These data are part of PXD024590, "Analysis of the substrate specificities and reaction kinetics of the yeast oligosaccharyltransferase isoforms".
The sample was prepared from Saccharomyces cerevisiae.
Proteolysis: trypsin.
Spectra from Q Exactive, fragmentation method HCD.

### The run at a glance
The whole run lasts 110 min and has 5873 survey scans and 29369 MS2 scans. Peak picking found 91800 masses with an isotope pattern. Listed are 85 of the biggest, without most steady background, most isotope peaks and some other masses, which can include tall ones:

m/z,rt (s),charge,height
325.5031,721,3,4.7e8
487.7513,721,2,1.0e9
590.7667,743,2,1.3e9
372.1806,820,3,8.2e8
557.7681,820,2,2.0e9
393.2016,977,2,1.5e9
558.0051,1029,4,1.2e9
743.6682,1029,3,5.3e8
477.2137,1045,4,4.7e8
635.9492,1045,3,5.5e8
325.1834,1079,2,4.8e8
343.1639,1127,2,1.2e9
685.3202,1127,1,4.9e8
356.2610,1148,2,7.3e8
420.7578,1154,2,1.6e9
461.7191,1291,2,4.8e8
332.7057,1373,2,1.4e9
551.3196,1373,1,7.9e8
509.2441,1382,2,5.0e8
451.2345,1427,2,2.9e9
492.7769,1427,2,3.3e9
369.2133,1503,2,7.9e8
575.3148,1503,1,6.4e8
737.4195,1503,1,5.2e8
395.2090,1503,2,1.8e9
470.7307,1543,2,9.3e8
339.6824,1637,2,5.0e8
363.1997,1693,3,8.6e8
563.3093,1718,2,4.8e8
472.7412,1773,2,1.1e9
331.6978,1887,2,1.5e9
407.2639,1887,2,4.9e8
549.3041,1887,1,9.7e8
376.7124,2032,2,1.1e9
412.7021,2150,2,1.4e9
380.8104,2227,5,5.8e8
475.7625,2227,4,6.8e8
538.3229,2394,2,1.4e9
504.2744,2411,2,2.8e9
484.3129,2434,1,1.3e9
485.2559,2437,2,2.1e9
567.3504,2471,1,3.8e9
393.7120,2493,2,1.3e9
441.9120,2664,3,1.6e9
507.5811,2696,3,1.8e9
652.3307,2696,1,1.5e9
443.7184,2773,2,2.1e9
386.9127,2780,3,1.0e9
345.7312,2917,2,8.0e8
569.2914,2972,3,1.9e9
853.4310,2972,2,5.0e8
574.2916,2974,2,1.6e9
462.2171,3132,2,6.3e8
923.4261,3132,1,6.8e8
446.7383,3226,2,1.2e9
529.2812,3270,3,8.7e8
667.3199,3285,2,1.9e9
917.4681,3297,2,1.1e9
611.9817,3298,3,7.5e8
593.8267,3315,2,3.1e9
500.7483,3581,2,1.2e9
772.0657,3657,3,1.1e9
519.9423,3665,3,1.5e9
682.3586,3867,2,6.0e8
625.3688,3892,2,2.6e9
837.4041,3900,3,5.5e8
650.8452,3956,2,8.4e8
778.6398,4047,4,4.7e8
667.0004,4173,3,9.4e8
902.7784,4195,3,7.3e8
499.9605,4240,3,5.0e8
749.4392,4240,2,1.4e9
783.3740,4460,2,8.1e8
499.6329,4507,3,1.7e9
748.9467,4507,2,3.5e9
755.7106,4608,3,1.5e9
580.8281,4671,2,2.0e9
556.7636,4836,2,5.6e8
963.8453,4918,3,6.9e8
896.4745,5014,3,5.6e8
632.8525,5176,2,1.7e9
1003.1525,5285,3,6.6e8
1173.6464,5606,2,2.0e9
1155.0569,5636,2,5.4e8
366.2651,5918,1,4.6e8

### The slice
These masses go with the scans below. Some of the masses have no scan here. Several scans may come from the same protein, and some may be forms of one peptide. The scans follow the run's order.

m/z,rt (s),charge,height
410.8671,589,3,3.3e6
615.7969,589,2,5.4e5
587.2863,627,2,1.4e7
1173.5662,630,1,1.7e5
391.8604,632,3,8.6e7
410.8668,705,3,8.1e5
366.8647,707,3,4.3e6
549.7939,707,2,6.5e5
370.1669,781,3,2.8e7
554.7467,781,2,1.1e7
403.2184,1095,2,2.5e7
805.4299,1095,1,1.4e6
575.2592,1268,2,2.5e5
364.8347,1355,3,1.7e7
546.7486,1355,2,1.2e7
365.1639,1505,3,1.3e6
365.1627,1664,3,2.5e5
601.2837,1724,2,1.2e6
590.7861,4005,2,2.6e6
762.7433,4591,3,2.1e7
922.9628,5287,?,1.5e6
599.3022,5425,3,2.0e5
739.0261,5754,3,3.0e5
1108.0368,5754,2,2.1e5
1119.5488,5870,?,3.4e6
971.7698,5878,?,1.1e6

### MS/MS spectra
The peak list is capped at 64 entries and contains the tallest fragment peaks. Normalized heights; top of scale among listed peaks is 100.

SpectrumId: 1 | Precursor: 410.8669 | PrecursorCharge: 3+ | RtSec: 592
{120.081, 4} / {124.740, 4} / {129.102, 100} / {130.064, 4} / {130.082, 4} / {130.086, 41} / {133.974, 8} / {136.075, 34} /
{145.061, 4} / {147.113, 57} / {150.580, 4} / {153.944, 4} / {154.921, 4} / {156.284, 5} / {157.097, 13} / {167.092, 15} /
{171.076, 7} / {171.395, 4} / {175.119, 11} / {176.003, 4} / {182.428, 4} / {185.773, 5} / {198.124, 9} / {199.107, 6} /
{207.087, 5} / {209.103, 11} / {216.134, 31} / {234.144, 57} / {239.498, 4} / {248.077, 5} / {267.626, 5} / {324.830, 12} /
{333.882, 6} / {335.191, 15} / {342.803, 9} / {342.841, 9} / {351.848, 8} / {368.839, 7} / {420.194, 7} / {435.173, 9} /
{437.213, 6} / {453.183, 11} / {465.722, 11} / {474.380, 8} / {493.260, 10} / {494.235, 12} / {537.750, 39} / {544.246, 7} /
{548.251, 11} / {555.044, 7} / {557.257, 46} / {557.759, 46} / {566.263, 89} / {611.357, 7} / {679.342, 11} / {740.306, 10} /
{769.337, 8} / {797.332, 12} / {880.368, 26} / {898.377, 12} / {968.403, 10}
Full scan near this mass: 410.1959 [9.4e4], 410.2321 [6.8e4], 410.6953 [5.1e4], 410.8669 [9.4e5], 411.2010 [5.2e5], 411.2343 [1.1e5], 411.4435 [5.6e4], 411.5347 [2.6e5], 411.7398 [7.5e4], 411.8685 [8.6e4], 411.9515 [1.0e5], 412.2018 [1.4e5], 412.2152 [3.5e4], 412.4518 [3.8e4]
What it could be:
- VGSGGH(cam)WSATSK (confidence 0.90)
Protein: Phosphatidylethanolamine N-methyltransferase (CHO2, P05374)
Marked peaks: 129.102 = a2; 130.086 = y1-NH3; 145.061 = internal-GS; 147.113 = y1; 157.097 = b2; 216.134 = a3; 234.144 = y2; 267.626 = b6-H2O++; 335.191 = y3; 437.213 = y7++; 465.722 = y8++; 493.260 = y5; 494.235 = y9++; 537.750 = y10++; 557.257 = y11-H2O++; 557.759 = y11-H2O++ iso1; 566.263 = y11++; 679.342 = y6

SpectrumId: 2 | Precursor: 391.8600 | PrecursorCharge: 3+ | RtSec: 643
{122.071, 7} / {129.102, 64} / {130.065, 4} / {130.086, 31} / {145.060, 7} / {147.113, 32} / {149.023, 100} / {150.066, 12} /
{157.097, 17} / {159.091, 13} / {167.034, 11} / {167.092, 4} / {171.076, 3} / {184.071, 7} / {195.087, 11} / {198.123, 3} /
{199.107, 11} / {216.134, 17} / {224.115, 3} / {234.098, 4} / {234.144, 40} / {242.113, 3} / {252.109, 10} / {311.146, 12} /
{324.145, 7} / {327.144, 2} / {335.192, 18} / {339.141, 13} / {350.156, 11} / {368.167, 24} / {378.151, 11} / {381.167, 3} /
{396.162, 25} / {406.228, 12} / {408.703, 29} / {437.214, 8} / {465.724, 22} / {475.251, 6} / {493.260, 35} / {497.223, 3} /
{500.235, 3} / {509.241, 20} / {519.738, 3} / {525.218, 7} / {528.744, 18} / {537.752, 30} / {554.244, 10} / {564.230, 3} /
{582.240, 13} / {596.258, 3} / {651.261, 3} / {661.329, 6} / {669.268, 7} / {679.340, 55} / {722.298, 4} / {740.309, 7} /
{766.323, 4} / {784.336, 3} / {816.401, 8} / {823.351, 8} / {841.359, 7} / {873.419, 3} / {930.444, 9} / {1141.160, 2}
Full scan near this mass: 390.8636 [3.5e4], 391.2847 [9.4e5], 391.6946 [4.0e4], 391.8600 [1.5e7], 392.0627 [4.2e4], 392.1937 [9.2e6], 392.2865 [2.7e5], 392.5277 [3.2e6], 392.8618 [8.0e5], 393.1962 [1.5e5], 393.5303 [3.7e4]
Compared with scan 1, this peptide measures about 57.02 Da lighter. Shared peaks include scan 1's b2, y1, y2, y3, y5 and y6. Moved by the same mass, divided by the ion's charge: scan 1's y7++ to 408.703, y8++ to 437.214, y9++ to 465.724, y10++ to 509.241, y11++ to 537.752.
What it could be:
- VGSGGHWSATSK (confidence 0.99)
Protein: Phosphatidylethanolamine N-methyltransferase (CHO2, P05374)
Marked peaks: 129.102 = a2; 130.086 = y1-NH3; 145.060 = internal-GS; 147.113 = y1; 157.097 = b2; 159.091 = imm(W); 167.092 = internal-GH-CO; 195.087 = internal-GH; 216.134 = a3; 234.144 = y2; 252.109 = internal-GGH; 324.145 = internal-HW; 335.192 = y3; 339.141 = internal-SGGH; 381.167 = internal-GHW; 406.228 = y4; 408.703 = y7++; 437.214 = y8++; 465.724 = y9++; 475.251 = y5-H2O; 493.260 = y5; 500.235 = y10-H2O++; 509.241 = y10++; 528.744 = y11-H2O++; 537.752 = y11++; 661.329 = y6-H2O; 679.340 = y6; 816.401 = y7; 873.419 = y8; 930.444 = y9

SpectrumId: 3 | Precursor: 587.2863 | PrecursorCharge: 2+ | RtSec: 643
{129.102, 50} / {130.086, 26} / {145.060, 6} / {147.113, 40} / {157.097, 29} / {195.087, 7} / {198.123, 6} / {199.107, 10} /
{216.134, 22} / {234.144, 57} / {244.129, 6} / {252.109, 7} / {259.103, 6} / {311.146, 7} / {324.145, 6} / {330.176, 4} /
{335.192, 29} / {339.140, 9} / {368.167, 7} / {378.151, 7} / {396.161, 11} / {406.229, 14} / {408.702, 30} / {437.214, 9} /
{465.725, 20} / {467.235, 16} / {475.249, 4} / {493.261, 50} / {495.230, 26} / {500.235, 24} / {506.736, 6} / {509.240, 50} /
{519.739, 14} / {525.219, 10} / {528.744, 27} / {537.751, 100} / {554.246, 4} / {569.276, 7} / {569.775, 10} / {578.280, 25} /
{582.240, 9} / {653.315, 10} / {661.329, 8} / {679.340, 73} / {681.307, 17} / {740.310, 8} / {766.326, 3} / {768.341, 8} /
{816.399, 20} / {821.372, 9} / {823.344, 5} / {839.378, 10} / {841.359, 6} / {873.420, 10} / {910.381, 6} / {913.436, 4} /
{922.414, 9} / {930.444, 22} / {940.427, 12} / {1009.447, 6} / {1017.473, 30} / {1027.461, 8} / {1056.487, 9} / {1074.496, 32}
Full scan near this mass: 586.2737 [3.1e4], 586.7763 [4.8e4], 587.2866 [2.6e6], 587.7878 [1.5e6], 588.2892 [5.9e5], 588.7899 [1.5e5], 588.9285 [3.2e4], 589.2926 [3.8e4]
The same neutral mass as scan 2, at another charge and at about the same time. The peaks in common include scan 2's y7, y7++, y8, y8++, y9, y9++, y10++ and y11++.
What it could be:
- VGSGGHWSATSK (confidence 0.99)
Protein: Phosphatidylethanolamine N-methyltransferase (CHO2, P05374)
Marked peaks: 129.102 = a2; 130.086 = y1-NH3; 145.060 = internal-GS; 147.113 = y1; 157.097 = b2; 195.087 = internal-GH; 216.134 = a3; 234.144 = y2; 244.129 = b3; 252.109 = internal-GGH; 259.103 = internal-GSGG; 324.145 = internal-HW; 335.192 = y3; 339.140 = internal-SGGH; 406.229 = y4; 408.702 = y7++; 437.214 = y8++; 465.725 = y9++; 467.235 = a6; 475.249 = y5-H2O; 493.261 = y5; 495.230 = b6; 500.235 = y10-H2O++; 509.240 = y10++; 528.744 = y11-H2O++; 537.751 = y11++; 578.280 = precursor-H2O++; 653.315 = a7; 661.329 = y6-H2O; 679.340 = y6; 681.307 = b7; 768.341 = b8; 816.399 = y7; 821.372 = b9-H2O; 839.378 = b9; 873.420 = y8; 922.414 = b10-H2O; 930.444 = y9; 940.427 = b10; 1009.447 = b11-H2O; 1017.473 = y10; 1027.461 = b11; 1056.487 = y11-H2O; 1074.496 = y11

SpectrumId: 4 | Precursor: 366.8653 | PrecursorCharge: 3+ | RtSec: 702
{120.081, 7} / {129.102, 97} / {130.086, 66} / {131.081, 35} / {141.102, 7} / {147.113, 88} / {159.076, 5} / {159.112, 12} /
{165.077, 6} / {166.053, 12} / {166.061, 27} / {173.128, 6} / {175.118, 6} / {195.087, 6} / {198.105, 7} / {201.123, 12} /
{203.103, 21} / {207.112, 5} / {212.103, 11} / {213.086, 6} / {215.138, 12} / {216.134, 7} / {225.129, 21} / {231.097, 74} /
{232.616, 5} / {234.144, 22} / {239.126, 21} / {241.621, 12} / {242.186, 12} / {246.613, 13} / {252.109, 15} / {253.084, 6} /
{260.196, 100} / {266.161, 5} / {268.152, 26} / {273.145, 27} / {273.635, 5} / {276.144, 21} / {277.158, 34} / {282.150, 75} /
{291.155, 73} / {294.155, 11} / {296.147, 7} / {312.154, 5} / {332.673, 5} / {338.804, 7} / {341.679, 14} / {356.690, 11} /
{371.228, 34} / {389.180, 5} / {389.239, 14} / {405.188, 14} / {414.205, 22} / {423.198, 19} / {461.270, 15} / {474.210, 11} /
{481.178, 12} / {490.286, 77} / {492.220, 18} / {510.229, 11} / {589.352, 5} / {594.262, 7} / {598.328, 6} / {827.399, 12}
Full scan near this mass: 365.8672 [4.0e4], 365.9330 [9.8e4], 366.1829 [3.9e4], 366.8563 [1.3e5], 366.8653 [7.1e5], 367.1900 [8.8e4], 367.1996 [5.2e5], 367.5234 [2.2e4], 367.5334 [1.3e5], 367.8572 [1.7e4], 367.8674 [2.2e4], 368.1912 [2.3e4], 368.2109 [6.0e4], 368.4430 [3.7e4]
What it could be:
- (fo)-HKESVTEIK (confidence 0.90)
Protein: Phosphatidylethanolamine N-methyltransferase (CHO2, P05374)
Marked peaks: 129.102 = y1-H2O; 130.086 = y1-NH3; 147.113 = y1; 166.061 = b1; 212.103 = b3++; 242.186 = y2-H2O; 246.613 = b4-H2O++; 260.196 = y2; 266.161 = a2; 276.144 = b2-H2O; 294.155 = b2; 296.147 = b5-H2O++; 371.228 = y3-H2O; 389.239 = y3; 405.188 = b3-H2O; 423.198 = b3; 490.286 = y4; 492.220 = b4-H2O; 510.229 = b4; 589.352 = y5

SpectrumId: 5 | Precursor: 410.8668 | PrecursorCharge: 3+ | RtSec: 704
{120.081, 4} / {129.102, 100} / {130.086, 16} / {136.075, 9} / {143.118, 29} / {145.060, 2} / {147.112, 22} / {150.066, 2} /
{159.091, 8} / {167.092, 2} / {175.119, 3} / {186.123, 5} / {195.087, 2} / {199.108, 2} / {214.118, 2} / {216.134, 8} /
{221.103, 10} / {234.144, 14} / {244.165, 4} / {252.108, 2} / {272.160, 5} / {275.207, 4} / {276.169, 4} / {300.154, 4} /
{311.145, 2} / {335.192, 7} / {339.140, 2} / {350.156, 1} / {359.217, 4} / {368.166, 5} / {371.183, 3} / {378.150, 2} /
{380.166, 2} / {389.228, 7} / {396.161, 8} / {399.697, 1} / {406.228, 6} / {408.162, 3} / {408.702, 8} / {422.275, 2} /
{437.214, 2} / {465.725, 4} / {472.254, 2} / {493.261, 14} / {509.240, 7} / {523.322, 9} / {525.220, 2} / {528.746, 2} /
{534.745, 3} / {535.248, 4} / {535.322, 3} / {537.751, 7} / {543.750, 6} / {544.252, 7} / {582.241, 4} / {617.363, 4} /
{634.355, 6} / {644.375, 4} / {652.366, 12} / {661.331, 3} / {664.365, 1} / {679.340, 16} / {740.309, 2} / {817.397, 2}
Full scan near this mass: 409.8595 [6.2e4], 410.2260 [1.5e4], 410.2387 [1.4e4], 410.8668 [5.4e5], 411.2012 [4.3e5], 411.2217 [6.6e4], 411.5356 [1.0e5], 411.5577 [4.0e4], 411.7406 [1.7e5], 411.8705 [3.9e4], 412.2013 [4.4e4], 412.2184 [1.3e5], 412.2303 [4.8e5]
What it could be: unidentified

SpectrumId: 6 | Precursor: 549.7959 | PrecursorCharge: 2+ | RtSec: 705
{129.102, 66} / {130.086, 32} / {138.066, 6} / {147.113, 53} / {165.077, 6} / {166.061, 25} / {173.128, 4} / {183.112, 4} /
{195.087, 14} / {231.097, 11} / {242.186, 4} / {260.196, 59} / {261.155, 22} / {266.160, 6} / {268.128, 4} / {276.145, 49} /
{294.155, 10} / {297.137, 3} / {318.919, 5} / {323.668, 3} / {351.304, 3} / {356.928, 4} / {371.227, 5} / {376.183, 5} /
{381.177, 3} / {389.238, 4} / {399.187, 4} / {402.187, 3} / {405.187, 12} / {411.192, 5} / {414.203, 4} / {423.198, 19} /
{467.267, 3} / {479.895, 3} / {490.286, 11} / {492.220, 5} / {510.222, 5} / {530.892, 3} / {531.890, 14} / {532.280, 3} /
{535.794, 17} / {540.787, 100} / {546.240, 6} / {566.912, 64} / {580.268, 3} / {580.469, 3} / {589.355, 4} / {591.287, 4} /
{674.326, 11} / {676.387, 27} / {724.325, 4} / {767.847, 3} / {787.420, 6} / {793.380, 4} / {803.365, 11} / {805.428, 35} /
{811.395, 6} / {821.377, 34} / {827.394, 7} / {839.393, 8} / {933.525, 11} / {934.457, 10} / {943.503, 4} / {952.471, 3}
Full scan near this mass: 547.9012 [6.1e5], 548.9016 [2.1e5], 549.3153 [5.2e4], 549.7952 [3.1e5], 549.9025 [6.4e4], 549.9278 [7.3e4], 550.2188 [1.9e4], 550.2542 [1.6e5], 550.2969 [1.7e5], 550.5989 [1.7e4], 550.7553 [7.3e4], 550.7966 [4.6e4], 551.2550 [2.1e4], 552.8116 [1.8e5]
Same neutral mass as scan 4, in a different charge state and at about the same time. The peaks in common include that scan's b1, b2, b3, y1, y2, y3, y4 and y5.
What it could be:
- (fo)-HKESVTEIK (confidence 0.90)
Protein: Phosphatidylethanolamine N-methyltransferase (CHO2, P05374)
Marked peaks: 129.102 = y1-H2O; 130.086 = y1-NH3; 138.066 = a1; 147.113 = y1; 166.061 = b1; 231.097 = internal-TE; 242.186 = y2-H2O; 260.196 = y2; 266.160 = a2; 276.145 = b2-H2O; 294.155 = b2; 371.227 = y3-H2O; 389.238 = y3; 405.187 = b3-H2O; 411.192 = b7-H2O++; 423.198 = b3; 467.267 = y8++; 490.286 = y4; 492.220 = b4-H2O; 540.787 = precursor-H2O++; 589.355 = y5; 591.287 = b5-H2O; 676.387 = y6; 787.420 = y7-H2O; 805.428 = y7; 811.395 = a7; 821.377 = b7-H2O; 839.393 = b7; 933.525 = y8; 934.457 = b8-H2O; 952.471 = b8

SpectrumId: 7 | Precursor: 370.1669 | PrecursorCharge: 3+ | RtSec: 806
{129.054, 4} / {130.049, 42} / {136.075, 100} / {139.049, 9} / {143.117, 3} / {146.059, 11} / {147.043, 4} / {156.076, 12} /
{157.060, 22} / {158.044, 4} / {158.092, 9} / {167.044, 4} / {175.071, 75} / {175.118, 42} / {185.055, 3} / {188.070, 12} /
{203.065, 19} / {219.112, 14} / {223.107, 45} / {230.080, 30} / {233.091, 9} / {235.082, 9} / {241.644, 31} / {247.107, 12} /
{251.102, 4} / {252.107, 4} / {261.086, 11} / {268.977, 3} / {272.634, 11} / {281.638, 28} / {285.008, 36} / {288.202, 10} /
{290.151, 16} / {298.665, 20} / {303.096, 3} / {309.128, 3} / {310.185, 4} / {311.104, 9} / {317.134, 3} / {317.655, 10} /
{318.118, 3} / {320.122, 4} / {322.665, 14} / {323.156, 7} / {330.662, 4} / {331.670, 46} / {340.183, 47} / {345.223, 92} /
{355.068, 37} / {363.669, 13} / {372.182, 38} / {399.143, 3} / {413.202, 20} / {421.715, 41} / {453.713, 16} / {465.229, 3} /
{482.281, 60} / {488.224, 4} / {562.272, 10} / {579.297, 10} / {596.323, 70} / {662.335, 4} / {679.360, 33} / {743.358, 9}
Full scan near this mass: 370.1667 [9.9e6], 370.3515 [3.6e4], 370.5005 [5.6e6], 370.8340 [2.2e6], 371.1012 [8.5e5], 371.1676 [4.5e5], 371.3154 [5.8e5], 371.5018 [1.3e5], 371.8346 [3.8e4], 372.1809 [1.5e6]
What it could be:
- DSYM(ox)NHGLR (confidence 0.99)
Protein: Phosphatidylethanolamine N-methyltransferase (CHO2, P05374)
Marked peaks: 136.075 = imm(Y); 158.092 = y1-NH3; 175.071 = a2; 175.118 = y1; 185.055 = b2-H2O; 203.065 = b2; 223.107 = internal-SY-CO; 233.091 = internal-SY-H2O; 241.644 = y4++; 251.102 = internal-SY; 252.107 = internal-NH; 288.202 = y2; 290.151 = y5-NH3++; 298.665 = y5++; 309.128 = internal-NHG; 311.104 = internal-YM(ox); 340.183 = y6-CH4SO++; 345.223 = y3; 363.669 = y6-NH3++; 372.182 = y6++; 399.143 = internal-M(ox)NH; 421.715 = y7-CH4SO++; 453.713 = y7++; 482.281 = y4; 488.224 = y8-H2O++; 579.297 = y5-NH3; 596.323 = y5; 679.360 = y6-CH4SO; 743.358 = y6

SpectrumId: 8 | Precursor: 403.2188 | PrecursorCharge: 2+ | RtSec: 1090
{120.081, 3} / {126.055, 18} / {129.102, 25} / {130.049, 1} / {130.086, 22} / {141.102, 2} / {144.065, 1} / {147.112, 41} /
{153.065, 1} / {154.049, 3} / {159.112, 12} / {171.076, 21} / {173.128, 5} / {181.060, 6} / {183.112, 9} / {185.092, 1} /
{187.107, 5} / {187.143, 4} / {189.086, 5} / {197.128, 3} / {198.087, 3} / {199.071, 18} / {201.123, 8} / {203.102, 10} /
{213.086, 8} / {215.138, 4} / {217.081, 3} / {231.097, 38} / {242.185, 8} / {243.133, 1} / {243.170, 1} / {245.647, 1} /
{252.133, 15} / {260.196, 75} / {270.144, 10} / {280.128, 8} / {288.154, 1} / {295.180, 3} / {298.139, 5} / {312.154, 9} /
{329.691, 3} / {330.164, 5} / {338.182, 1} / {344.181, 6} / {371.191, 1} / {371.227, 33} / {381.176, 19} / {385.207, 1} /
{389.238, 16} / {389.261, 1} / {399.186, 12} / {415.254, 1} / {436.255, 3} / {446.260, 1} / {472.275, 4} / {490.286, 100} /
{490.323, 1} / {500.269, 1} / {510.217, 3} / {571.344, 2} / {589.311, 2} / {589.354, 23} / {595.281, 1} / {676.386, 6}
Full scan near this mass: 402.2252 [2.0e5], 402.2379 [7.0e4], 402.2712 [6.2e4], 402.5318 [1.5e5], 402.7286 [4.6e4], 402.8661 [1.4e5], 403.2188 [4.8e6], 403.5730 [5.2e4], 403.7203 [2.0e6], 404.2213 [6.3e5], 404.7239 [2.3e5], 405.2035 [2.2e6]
Against scan 4, this peptide measures about 293.15 Da lighter. Shared peaks include that scan's y1, y2, y3, y4 and y5. Moved by the same mass: that scan's b4 to 217.081 (b2 here).
What it could be:
- ESVTEIK (confidence 0.99)
Protein: Phosphatidylethanolamine N-methyltransferase (CHO2, P05374)
Marked peaks: 129.102 = y1-H2O; 130.086 = y1-NH3; 147.112 = y1; 159.112 = internal-SV-CO; 173.128 = internal-VT-CO; 183.112 = internal-VT-H2O; 187.107 = internal-SV; 189.086 = a2; 199.071 = b2-H2O; 201.123 = internal-VT; 203.102 = internal-TE-CO; 213.086 = internal-TE-H2O; 215.138 = internal-EI-CO; 217.081 = b2; 231.097 = internal-TE; 242.185 = y2-H2O; 243.133 = internal-EI; 243.170 = y2-NH3; 245.647 = y4++; 260.196 = y2; 288.154 = a3; 295.180 = y5++; 298.139 = b3-H2O; 312.154 = internal-VTE-H2O; 329.691 = y6-H2O++; 330.164 = internal-VTE; 344.181 = internal-TEI; 371.227 = y3-H2O; 389.238 = y3; 399.186 = b4-H2O; 472.275 = y4-H2O; 490.286 = y4; 571.344 = y5-H2O; 589.354 = y5; 676.386 = y6

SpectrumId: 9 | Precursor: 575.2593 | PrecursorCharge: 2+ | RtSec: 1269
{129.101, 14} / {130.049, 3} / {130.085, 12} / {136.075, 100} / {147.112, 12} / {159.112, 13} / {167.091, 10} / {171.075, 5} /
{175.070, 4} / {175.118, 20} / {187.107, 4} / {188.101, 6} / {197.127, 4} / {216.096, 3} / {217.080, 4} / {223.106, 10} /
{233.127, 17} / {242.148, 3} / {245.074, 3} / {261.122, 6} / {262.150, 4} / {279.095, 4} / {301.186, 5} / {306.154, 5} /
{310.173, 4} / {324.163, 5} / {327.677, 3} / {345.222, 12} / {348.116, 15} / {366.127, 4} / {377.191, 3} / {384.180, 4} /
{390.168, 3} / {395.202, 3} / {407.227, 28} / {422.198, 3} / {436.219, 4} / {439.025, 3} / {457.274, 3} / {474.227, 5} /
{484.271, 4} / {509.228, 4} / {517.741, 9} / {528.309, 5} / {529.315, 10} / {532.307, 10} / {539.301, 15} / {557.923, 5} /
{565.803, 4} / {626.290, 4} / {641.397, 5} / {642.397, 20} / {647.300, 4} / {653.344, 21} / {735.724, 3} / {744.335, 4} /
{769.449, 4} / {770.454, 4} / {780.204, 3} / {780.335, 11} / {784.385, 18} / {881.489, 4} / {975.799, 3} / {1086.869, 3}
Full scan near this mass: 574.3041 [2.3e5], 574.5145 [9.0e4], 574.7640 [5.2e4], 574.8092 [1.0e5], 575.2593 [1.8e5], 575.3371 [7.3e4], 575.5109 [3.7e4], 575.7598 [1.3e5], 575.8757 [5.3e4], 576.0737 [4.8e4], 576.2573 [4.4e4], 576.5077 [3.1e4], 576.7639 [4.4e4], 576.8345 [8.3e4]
Relative to scan 7, the neutral mass is about 41.03 Da heavier. Recurring here: that scan's y1 and y3. Moved by the same mass, divided by the ion's charge: that scan's y6 to 784.385, y7++ to 474.227.
What it could be:
- DSYMNH(cam)GLR (confidence 0.75)
Protein: Phosphatidylethanolamine N-methyltransferase (CHO2, P05374), if the peptide is right
Marked peaks: 136.075 = imm(Y); 175.070 = a2; 175.118 = y1; 345.222 = y3; 348.116 = b3-H2O; 366.127 = b3; 384.180 = y6-NH3++; 474.227 = y7++; 509.228 = y8-NH3++; 517.741 = y8++; 539.301 = y4; 653.344 = y5; 784.385 = y6

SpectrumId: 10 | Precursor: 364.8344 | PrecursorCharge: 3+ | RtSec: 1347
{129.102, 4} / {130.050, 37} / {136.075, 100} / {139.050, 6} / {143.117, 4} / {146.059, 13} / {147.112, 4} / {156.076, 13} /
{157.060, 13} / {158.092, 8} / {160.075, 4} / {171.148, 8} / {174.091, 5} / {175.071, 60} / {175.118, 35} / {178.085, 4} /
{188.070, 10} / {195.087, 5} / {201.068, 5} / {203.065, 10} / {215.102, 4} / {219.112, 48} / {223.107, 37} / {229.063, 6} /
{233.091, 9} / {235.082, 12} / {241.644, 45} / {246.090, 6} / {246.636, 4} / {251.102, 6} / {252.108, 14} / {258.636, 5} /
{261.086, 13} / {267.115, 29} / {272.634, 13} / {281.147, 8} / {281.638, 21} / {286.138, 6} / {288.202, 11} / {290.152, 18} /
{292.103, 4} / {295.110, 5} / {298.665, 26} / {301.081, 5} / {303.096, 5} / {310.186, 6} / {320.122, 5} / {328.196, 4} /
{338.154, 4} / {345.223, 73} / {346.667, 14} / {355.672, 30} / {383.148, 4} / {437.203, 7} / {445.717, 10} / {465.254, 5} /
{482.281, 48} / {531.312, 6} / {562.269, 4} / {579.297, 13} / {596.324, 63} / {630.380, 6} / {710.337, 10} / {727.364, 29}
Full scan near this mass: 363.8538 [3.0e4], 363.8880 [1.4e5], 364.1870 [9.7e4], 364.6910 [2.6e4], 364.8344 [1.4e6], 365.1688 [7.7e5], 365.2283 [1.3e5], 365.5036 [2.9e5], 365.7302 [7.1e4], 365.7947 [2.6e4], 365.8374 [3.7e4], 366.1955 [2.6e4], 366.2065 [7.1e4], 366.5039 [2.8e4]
Compared with scan 7, this peptide measures about 16.00 Da lighter. Shared peaks include that scan's b2, y1, y2, y3, y4, y4++, y5 and y5++. Shifted by that mass, divided by the ion's charge: that scan's y6 to 727.364, y7++ to 445.717.
What it could be:
- DSYMNHGLR (confidence 0.99)
Protein: Phosphatidylethanolamine N-methyltransferase (CHO2, P05374)
Marked peaks: 136.075 = imm(Y); 158.092 = y1-NH3; 175.071 = a2; 175.118 = y1; 195.087 = internal-HG; 203.065 = b2; 223.107 = internal-SY-CO; 233.091 = internal-SY-H2O; 241.644 = y4++; 246.090 = internal-MN; 251.102 = internal-SY; 252.108 = internal-NH; 267.115 = internal-YM-CO; 288.202 = y2; 290.152 = y5-NH3++; 295.110 = internal-YM; 298.665 = y5++; 328.196 = y3-NH3; 345.223 = y3; 355.672 = y6-NH3++; 383.148 = internal-MNH; 437.203 = y7-NH3++; 445.717 = y7++; 465.254 = y4-NH3; 482.281 = y4; 579.297 = y5-NH3; 596.324 = y5; 710.337 = y6-NH3; 727.364 = y6

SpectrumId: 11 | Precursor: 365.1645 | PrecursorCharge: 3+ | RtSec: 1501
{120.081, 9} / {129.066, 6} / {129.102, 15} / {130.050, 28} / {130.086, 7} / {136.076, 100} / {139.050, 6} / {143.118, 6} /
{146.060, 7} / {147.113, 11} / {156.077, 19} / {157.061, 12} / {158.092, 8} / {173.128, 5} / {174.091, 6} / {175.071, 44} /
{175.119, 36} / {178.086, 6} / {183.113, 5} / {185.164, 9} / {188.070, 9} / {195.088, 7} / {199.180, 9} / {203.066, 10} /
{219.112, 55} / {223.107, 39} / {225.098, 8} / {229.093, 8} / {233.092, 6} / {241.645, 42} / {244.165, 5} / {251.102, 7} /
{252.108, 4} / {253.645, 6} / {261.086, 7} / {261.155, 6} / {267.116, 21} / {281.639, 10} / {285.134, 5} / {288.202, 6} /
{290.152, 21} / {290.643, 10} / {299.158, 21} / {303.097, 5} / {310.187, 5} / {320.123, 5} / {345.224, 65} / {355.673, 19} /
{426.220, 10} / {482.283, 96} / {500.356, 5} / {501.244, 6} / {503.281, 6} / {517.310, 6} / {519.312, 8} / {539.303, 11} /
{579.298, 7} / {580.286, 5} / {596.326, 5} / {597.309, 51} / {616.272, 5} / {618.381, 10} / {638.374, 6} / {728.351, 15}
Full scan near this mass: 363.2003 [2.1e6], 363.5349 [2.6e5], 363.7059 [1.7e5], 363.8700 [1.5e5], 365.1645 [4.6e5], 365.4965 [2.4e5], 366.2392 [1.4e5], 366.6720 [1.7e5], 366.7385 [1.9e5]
Against scan 10, this peptide measures about 0.99 Da heavier. The peaks in common include scan 10's b2, y1, y2, y3, y4 and y4++. Shifted by that mass, divided by the ion's charge: that scan's y5 to 597.309, y5++ to 299.158, y6 to 728.351.
What it could be:
- DSYMN(deam)HGLR (confidence 0.99)
Protein: Phosphatidylethanolamine N-methyltransferase (CHO2, P05374)
Marked peaks: 136.076 = imm(Y); 158.092 = y1-NH3; 175.071 = a2; 175.119 = y1; 195.088 = internal-HG; 203.066 = b2; 223.107 = internal-SY-CO; 233.092 = internal-SY-H2O; 241.645 = y4++; 251.102 = internal-SY; 288.202 = y2; 290.643 = y5-NH3++; 299.158 = y5++; 345.224 = y3; 482.283 = y4; 580.286 = y5-NH3; 597.309 = y5; 728.351 = y6

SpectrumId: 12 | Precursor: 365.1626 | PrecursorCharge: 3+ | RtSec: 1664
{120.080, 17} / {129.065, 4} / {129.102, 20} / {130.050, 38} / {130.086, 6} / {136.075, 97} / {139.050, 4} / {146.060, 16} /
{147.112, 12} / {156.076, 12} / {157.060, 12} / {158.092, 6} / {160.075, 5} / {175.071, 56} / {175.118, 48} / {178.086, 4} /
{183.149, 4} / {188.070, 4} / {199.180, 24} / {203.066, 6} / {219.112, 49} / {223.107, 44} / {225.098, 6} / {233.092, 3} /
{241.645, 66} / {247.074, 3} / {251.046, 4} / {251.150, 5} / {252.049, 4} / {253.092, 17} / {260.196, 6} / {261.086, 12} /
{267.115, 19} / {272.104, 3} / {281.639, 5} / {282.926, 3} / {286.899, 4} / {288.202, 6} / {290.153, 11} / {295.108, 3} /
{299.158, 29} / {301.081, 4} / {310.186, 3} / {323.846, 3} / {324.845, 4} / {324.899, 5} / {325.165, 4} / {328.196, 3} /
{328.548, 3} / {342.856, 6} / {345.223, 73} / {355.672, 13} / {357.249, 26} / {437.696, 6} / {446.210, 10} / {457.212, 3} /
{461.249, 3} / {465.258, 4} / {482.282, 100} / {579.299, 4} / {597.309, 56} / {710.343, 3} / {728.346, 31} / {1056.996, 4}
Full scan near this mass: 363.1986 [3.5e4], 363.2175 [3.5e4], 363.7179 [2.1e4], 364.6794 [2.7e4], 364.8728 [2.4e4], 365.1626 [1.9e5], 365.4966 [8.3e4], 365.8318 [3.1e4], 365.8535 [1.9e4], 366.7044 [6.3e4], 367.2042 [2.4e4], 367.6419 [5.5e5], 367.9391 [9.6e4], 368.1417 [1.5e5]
The same precursor as scan 11, but 3 min later. The peaks in common include scan 11's y1, y2, y3, y4, y4++, y5, y5++ and y6.
What it could be:
- DSYMN(deam)HGLR (confidence 0.99)
Protein: Phosphatidylethanolamine N-methyltransferase (CHO2, P05374)
Marked peaks: 136.075 = imm(Y); 158.092 = y1-NH3; 175.071 = a2; 175.118 = y1; 203.066 = b2; 225.098 = internal-N(deam)H-CO; 241.645 = y4++; 247.074 = internal-MN(deam); 253.092 = internal-N(deam)H; 267.115 = internal-YM-CO; 288.202 = y2; 295.108 = internal-YM; 299.158 = y5++; 328.196 = y3-NH3; 345.223 = y3; 437.696 = y7-NH3++; 446.210 = y7++; 465.258 = y4-NH3; 482.282 = y4; 597.309 = y5; 728.346 = y6

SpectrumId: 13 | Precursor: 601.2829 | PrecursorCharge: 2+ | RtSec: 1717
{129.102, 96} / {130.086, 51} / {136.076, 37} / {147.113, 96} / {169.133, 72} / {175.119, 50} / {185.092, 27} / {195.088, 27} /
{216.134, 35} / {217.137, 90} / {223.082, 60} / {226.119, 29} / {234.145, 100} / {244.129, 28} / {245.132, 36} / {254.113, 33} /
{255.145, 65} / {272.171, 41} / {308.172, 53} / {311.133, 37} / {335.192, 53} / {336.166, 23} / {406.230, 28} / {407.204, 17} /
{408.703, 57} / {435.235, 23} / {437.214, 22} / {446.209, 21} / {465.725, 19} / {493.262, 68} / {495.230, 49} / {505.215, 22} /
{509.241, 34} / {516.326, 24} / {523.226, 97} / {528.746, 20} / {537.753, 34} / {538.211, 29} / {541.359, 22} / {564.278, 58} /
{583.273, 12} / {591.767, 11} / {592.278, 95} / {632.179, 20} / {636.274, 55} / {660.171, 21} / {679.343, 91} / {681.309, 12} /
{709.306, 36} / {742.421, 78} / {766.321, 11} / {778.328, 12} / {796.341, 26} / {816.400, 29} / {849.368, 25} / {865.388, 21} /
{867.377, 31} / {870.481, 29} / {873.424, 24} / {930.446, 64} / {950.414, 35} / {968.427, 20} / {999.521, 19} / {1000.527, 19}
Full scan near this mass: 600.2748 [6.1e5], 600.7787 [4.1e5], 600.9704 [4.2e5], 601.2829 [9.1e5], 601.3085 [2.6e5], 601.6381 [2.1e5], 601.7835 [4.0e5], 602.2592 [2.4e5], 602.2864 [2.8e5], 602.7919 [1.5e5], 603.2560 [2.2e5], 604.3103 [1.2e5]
Compared with scan 2, this peptide measures about 27.99 Da heavier. Recurring here: that scan's y7, y7++, y8, y8++, y9, y9++, y10++ and y11++. Shifted by that mass: that scan's b2 to 185.092.
What it could be:
- (fo)-VGSGGHWSATSK (confidence 0.85)
Protein: Phosphatidylethanolamine N-methyltransferase (CHO2, P05374)
Marked peaks: 129.102 = y1-H2O; 130.086 = y1-NH3; 147.113 = y1; 185.092 = b2; 195.088 = internal-GH; 216.134 = y2-H2O; 234.145 = y2; 244.129 = a3; 254.113 = b3-H2O; 311.133 = b4-H2O; 335.192 = y3; 406.230 = y4; 408.703 = y7++; 437.214 = y8++; 465.725 = y9++; 493.262 = y5; 495.230 = a6; 505.215 = b6-H2O; 509.241 = y10++; 523.226 = b6; 528.746 = y11-H2O++; 537.753 = y11++; 592.278 = precursor-H2O++; 679.343 = y6; 681.309 = a7; 709.306 = b7; 778.328 = b8-H2O; 796.341 = b8; 816.400 = y7; 849.368 = b9-H2O; 867.377 = b9; 873.424 = y8; 930.446 = y9; 950.414 = b10-H2O; 968.427 = b10

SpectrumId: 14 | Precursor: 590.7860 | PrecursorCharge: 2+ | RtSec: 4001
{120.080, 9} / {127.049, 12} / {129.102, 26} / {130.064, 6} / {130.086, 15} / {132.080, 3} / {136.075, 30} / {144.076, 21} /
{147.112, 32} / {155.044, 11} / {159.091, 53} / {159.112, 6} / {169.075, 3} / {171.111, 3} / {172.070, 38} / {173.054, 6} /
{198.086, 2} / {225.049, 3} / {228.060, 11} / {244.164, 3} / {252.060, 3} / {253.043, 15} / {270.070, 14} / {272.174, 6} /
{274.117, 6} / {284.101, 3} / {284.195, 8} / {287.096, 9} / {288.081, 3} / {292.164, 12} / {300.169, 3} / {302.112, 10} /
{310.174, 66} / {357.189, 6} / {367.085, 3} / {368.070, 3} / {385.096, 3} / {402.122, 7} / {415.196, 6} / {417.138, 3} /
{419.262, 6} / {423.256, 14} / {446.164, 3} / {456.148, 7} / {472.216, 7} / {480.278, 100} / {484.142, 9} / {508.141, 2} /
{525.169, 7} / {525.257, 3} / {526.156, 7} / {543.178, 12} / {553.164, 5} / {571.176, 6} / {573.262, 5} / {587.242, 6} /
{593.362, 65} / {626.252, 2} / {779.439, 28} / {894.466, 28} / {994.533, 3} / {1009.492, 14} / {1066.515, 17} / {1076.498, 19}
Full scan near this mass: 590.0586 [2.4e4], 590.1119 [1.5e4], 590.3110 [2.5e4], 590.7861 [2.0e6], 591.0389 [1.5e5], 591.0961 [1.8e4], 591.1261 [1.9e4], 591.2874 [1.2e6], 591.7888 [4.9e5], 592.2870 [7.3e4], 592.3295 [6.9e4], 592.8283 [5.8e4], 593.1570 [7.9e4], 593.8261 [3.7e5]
What it could be:
- NGDDWIGLYK (confidence 0.99)
Protein: Phosphatidylethanolamine N-methyltransferase (CHO2, P05374)
Marked peaks: 129.102 = y1-H2O; 130.086 = y1-NH3; 136.075 = imm(Y); 144.076 = a2; 147.112 = y1; 155.044 = b2-NH3; 159.091 = imm(W); 171.111 = internal-IG; 172.070 = b2; 173.054 = internal-GD; 270.070 = b3-NH3; 272.174 = internal-WI-CO; 274.117 = internal-DW-CO; 284.195 = internal-IGL; 287.096 = b3; 288.081 = internal-GDD; 292.164 = y2-H2O; 300.169 = internal-WI; 302.112 = internal-DW; 310.174 = y2; 357.189 = internal-WIG; 385.096 = b4-NH3; 402.122 = b4; 415.196 = internal-DWI; 417.138 = internal-DDW; 423.256 = y3; 472.216 = internal-DWIG; 480.278 = y4; 571.176 = b5-NH3; 593.362 = y5; 779.439 = y6; 894.466 = y7; 1009.492 = y8; 1066.515 = y9

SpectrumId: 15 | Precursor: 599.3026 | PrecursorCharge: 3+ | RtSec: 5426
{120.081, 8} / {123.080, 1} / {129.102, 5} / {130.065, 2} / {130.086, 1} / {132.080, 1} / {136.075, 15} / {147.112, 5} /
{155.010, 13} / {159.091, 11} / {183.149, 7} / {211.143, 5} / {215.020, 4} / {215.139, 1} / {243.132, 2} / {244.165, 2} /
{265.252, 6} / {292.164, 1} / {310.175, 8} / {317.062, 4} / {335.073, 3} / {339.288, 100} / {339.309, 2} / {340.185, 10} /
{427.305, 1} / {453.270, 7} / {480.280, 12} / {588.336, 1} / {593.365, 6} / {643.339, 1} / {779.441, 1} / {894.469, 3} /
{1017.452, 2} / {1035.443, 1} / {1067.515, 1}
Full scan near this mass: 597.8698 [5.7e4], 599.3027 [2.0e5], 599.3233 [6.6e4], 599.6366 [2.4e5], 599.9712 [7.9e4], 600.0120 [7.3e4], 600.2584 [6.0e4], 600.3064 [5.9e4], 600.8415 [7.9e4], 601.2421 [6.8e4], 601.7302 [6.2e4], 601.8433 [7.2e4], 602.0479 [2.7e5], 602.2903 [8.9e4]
Compared with scan 14, this peptide measures about 615.33 Da heavier. Shared peaks include scan 14's y1, y2, y4, y5, y6 and y7. Shifted by that mass: scan 14's b4 to 1017.452 (b9 here).
What it could be:
- PIELYNGDDWIGLYK (confidence 0.99)
Protein: Phosphatidylethanolamine N-methyltransferase (CHO2, P05374)
Marked peaks: 129.102 = y1-H2O; 130.086 = y1-NH3; 136.075 = imm(Y); 147.112 = y1; 159.091 = imm(W); 183.149 = a2; 211.143 = b2; 292.164 = y2-H2O; 310.175 = y2; 340.185 = b3; 453.270 = b4; 480.280 = y4; 593.365 = y5; 779.441 = y6; 894.469 = y7; 1017.452 = b9

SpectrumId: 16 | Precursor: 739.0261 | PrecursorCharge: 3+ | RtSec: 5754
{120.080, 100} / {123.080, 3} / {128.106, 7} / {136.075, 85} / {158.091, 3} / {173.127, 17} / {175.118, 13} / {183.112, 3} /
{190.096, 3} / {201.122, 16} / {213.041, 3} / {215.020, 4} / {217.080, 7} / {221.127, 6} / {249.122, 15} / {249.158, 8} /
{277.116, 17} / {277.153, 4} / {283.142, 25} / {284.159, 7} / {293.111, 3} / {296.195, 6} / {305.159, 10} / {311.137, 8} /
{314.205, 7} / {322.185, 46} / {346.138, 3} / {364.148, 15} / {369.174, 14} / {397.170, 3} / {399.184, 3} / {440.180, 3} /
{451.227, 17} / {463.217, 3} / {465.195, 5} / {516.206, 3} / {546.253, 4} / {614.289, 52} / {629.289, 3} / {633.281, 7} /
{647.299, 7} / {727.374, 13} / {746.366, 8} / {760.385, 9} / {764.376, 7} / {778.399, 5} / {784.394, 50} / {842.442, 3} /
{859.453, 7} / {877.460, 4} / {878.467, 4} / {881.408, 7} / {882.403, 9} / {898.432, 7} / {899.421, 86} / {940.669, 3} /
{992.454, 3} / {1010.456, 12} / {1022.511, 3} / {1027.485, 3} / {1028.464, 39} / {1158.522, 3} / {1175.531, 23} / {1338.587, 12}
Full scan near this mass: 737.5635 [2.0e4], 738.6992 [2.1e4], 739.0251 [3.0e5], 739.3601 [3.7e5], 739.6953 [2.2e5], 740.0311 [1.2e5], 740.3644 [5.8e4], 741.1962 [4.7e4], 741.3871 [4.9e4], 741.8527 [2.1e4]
What it could be:
- VTFDTSLLYFEN(deam)GIYEFR (confidence 0.99)
Protein: Phosphatidylethanolamine N-methyltransferase (CHO2, P05374)
Marked peaks: 120.080 = imm(F); 136.075 = imm(Y); 158.091 = y1-NH3; 173.127 = a2; 175.118 = y1; 183.112 = b2-H2O; 201.122 = b2; 217.080 = internal-DT; 221.127 = internal-TF-CO; 249.122 = internal-TF; 249.158 = internal-LY-CO; 277.116 = internal-FE; 277.153 = internal-LY; 283.142 = internal-YF-CO; 293.111 = internal-YE; 296.195 = internal-SLL-H2O; 305.159 = y2-NH3; 311.137 = internal-YF; 314.205 = internal-SLL; 322.185 = y2; 346.138 = internal-TFD-H2O; 364.148 = internal-TFD; 440.180 = internal-YFE; 451.227 = y3; 463.217 = b4; 465.195 = internal-TFDT; 546.253 = b5-H2O; 614.289 = y4; 633.281 = b6-H2O; 727.374 = y5; 746.366 = b7-H2O; 764.376 = b7; 784.394 = y6; 859.453 = b8-H2O; 877.460 = b8; 878.467 = b8 iso1; 881.408 = y7-H2O; 899.421 = y7; 1010.456 = y8-H2O; 1022.511 = b9-H2O; 1028.464 = y8; 1175.531 = y9; 1338.587 = y10

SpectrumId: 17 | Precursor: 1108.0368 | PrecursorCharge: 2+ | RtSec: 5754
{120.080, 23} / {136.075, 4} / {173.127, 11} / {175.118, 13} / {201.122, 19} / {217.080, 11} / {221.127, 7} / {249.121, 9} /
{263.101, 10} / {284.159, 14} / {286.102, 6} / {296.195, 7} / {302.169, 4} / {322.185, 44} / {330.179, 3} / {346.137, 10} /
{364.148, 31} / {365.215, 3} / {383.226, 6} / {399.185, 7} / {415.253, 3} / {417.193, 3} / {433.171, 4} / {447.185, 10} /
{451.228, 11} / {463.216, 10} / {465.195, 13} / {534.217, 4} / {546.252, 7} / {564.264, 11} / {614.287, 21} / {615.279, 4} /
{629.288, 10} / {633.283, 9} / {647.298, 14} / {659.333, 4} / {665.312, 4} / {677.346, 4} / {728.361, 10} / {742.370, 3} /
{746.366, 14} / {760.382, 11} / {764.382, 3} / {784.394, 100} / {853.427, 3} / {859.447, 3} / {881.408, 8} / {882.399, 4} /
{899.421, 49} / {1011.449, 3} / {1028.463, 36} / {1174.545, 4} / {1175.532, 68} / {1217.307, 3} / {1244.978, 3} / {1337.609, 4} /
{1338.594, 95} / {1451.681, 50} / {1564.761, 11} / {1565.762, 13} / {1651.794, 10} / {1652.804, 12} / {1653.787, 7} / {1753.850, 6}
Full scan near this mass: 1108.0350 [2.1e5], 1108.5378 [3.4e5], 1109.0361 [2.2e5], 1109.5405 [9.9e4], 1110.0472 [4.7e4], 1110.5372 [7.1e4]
Same neutral mass as scan 16, at another charge and at about the same time. Recurring here: scan 16's y2, y3, y4, y6, y7, y8, y9 and y10.
What it could be:
- VTFDTSLLYFEN(deam)GIYEFR (confidence 0.98)
Protein: Phosphatidylethanolamine N-methyltransferase (CHO2, P05374)
Marked peaks: 120.080 = imm(F); 136.075 = imm(Y); 173.127 = a2; 175.118 = y1; 201.122 = b2; 217.080 = internal-DT; 221.127 = internal-TF-CO; 249.121 = internal-TF; 263.101 = internal-FD; 284.159 = internal-TSL-H2O; 302.169 = internal-TSL; 322.185 = y2; 330.179 = b3-H2O; 346.137 = internal-TFD-H2O; 364.148 = internal-TFD; 415.253 = internal-TSLL; 417.193 = internal-DTSL; 451.228 = y3; 463.216 = b4; 465.195 = internal-TFDT; 546.252 = b5-H2O; 564.264 = b5; 614.287 = y4; 633.283 = b6-H2O; 746.366 = b7-H2O; 764.382 = b7; 784.394 = y6; 859.447 = b8-H2O; 881.408 = y7-H2O; 882.399 = y7-NH3; 899.421 = y7; 1028.463 = y8; 1175.532 = y9; 1338.594 = y10; 1451.681 = y11; 1564.761 = y12; 1565.762 = y12 iso1; 1651.794 = y13; 1652.804 = y13 iso1

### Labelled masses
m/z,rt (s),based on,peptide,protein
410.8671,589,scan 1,VGSGGH(cam)WSATSK,CHO2
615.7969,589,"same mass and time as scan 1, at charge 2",VGSGGH(cam)WSATSK,CHO2
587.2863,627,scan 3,VGSGGHWSATSK,CHO2
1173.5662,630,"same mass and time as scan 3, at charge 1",VGSGGHWSATSK,CHO2
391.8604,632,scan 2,VGSGGHWSATSK,CHO2
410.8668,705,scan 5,unassigned,-
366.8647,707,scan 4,(fo)-HKESVTEIK,CHO2
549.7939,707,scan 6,(fo)-HKESVTEIK,CHO2
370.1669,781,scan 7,DSYM(ox)NHGLR,CHO2
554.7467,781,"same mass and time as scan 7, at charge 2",DSYM(ox)NHGLR,CHO2
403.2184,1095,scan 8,ESVTEIK,CHO2
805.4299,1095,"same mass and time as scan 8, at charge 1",ESVTEIK,CHO2
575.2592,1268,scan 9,DSYMNH(cam)GLR (uncertain),"CHO2, if the peptide is right"
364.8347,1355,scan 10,DSYMNHGLR,CHO2
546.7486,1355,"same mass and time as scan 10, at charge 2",DSYMNHGLR,CHO2
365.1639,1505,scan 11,DSYMN(deam)HGLR,CHO2
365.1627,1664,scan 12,DSYMN(deam)HGLR,CHO2
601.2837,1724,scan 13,(fo)-VGSGGHWSATSK,CHO2
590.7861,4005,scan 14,NGDDWIGLYK,CHO2
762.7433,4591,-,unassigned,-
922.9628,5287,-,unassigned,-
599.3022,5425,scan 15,PIELYNGDDWIGLYK,CHO2
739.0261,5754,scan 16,VTFDTSLLYFEN(deam)GIYEFR,CHO2
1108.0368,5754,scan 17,VTFDTSLLYFEN(deam)GIYEFR,CHO2
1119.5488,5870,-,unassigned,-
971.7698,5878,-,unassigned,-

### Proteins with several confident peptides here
- Scans 1, 2, 3, 4, 6, 7, 8, 10, 11, 12, 13, 14, 15, 16 and 17: 7 peptides of Phosphatidylethanolamine N-methyltransferase (CHO2, P05374). These scans cover residues 681-695, 708-737 and 747-764 of its 869 residues. Scan 9 may belong here too.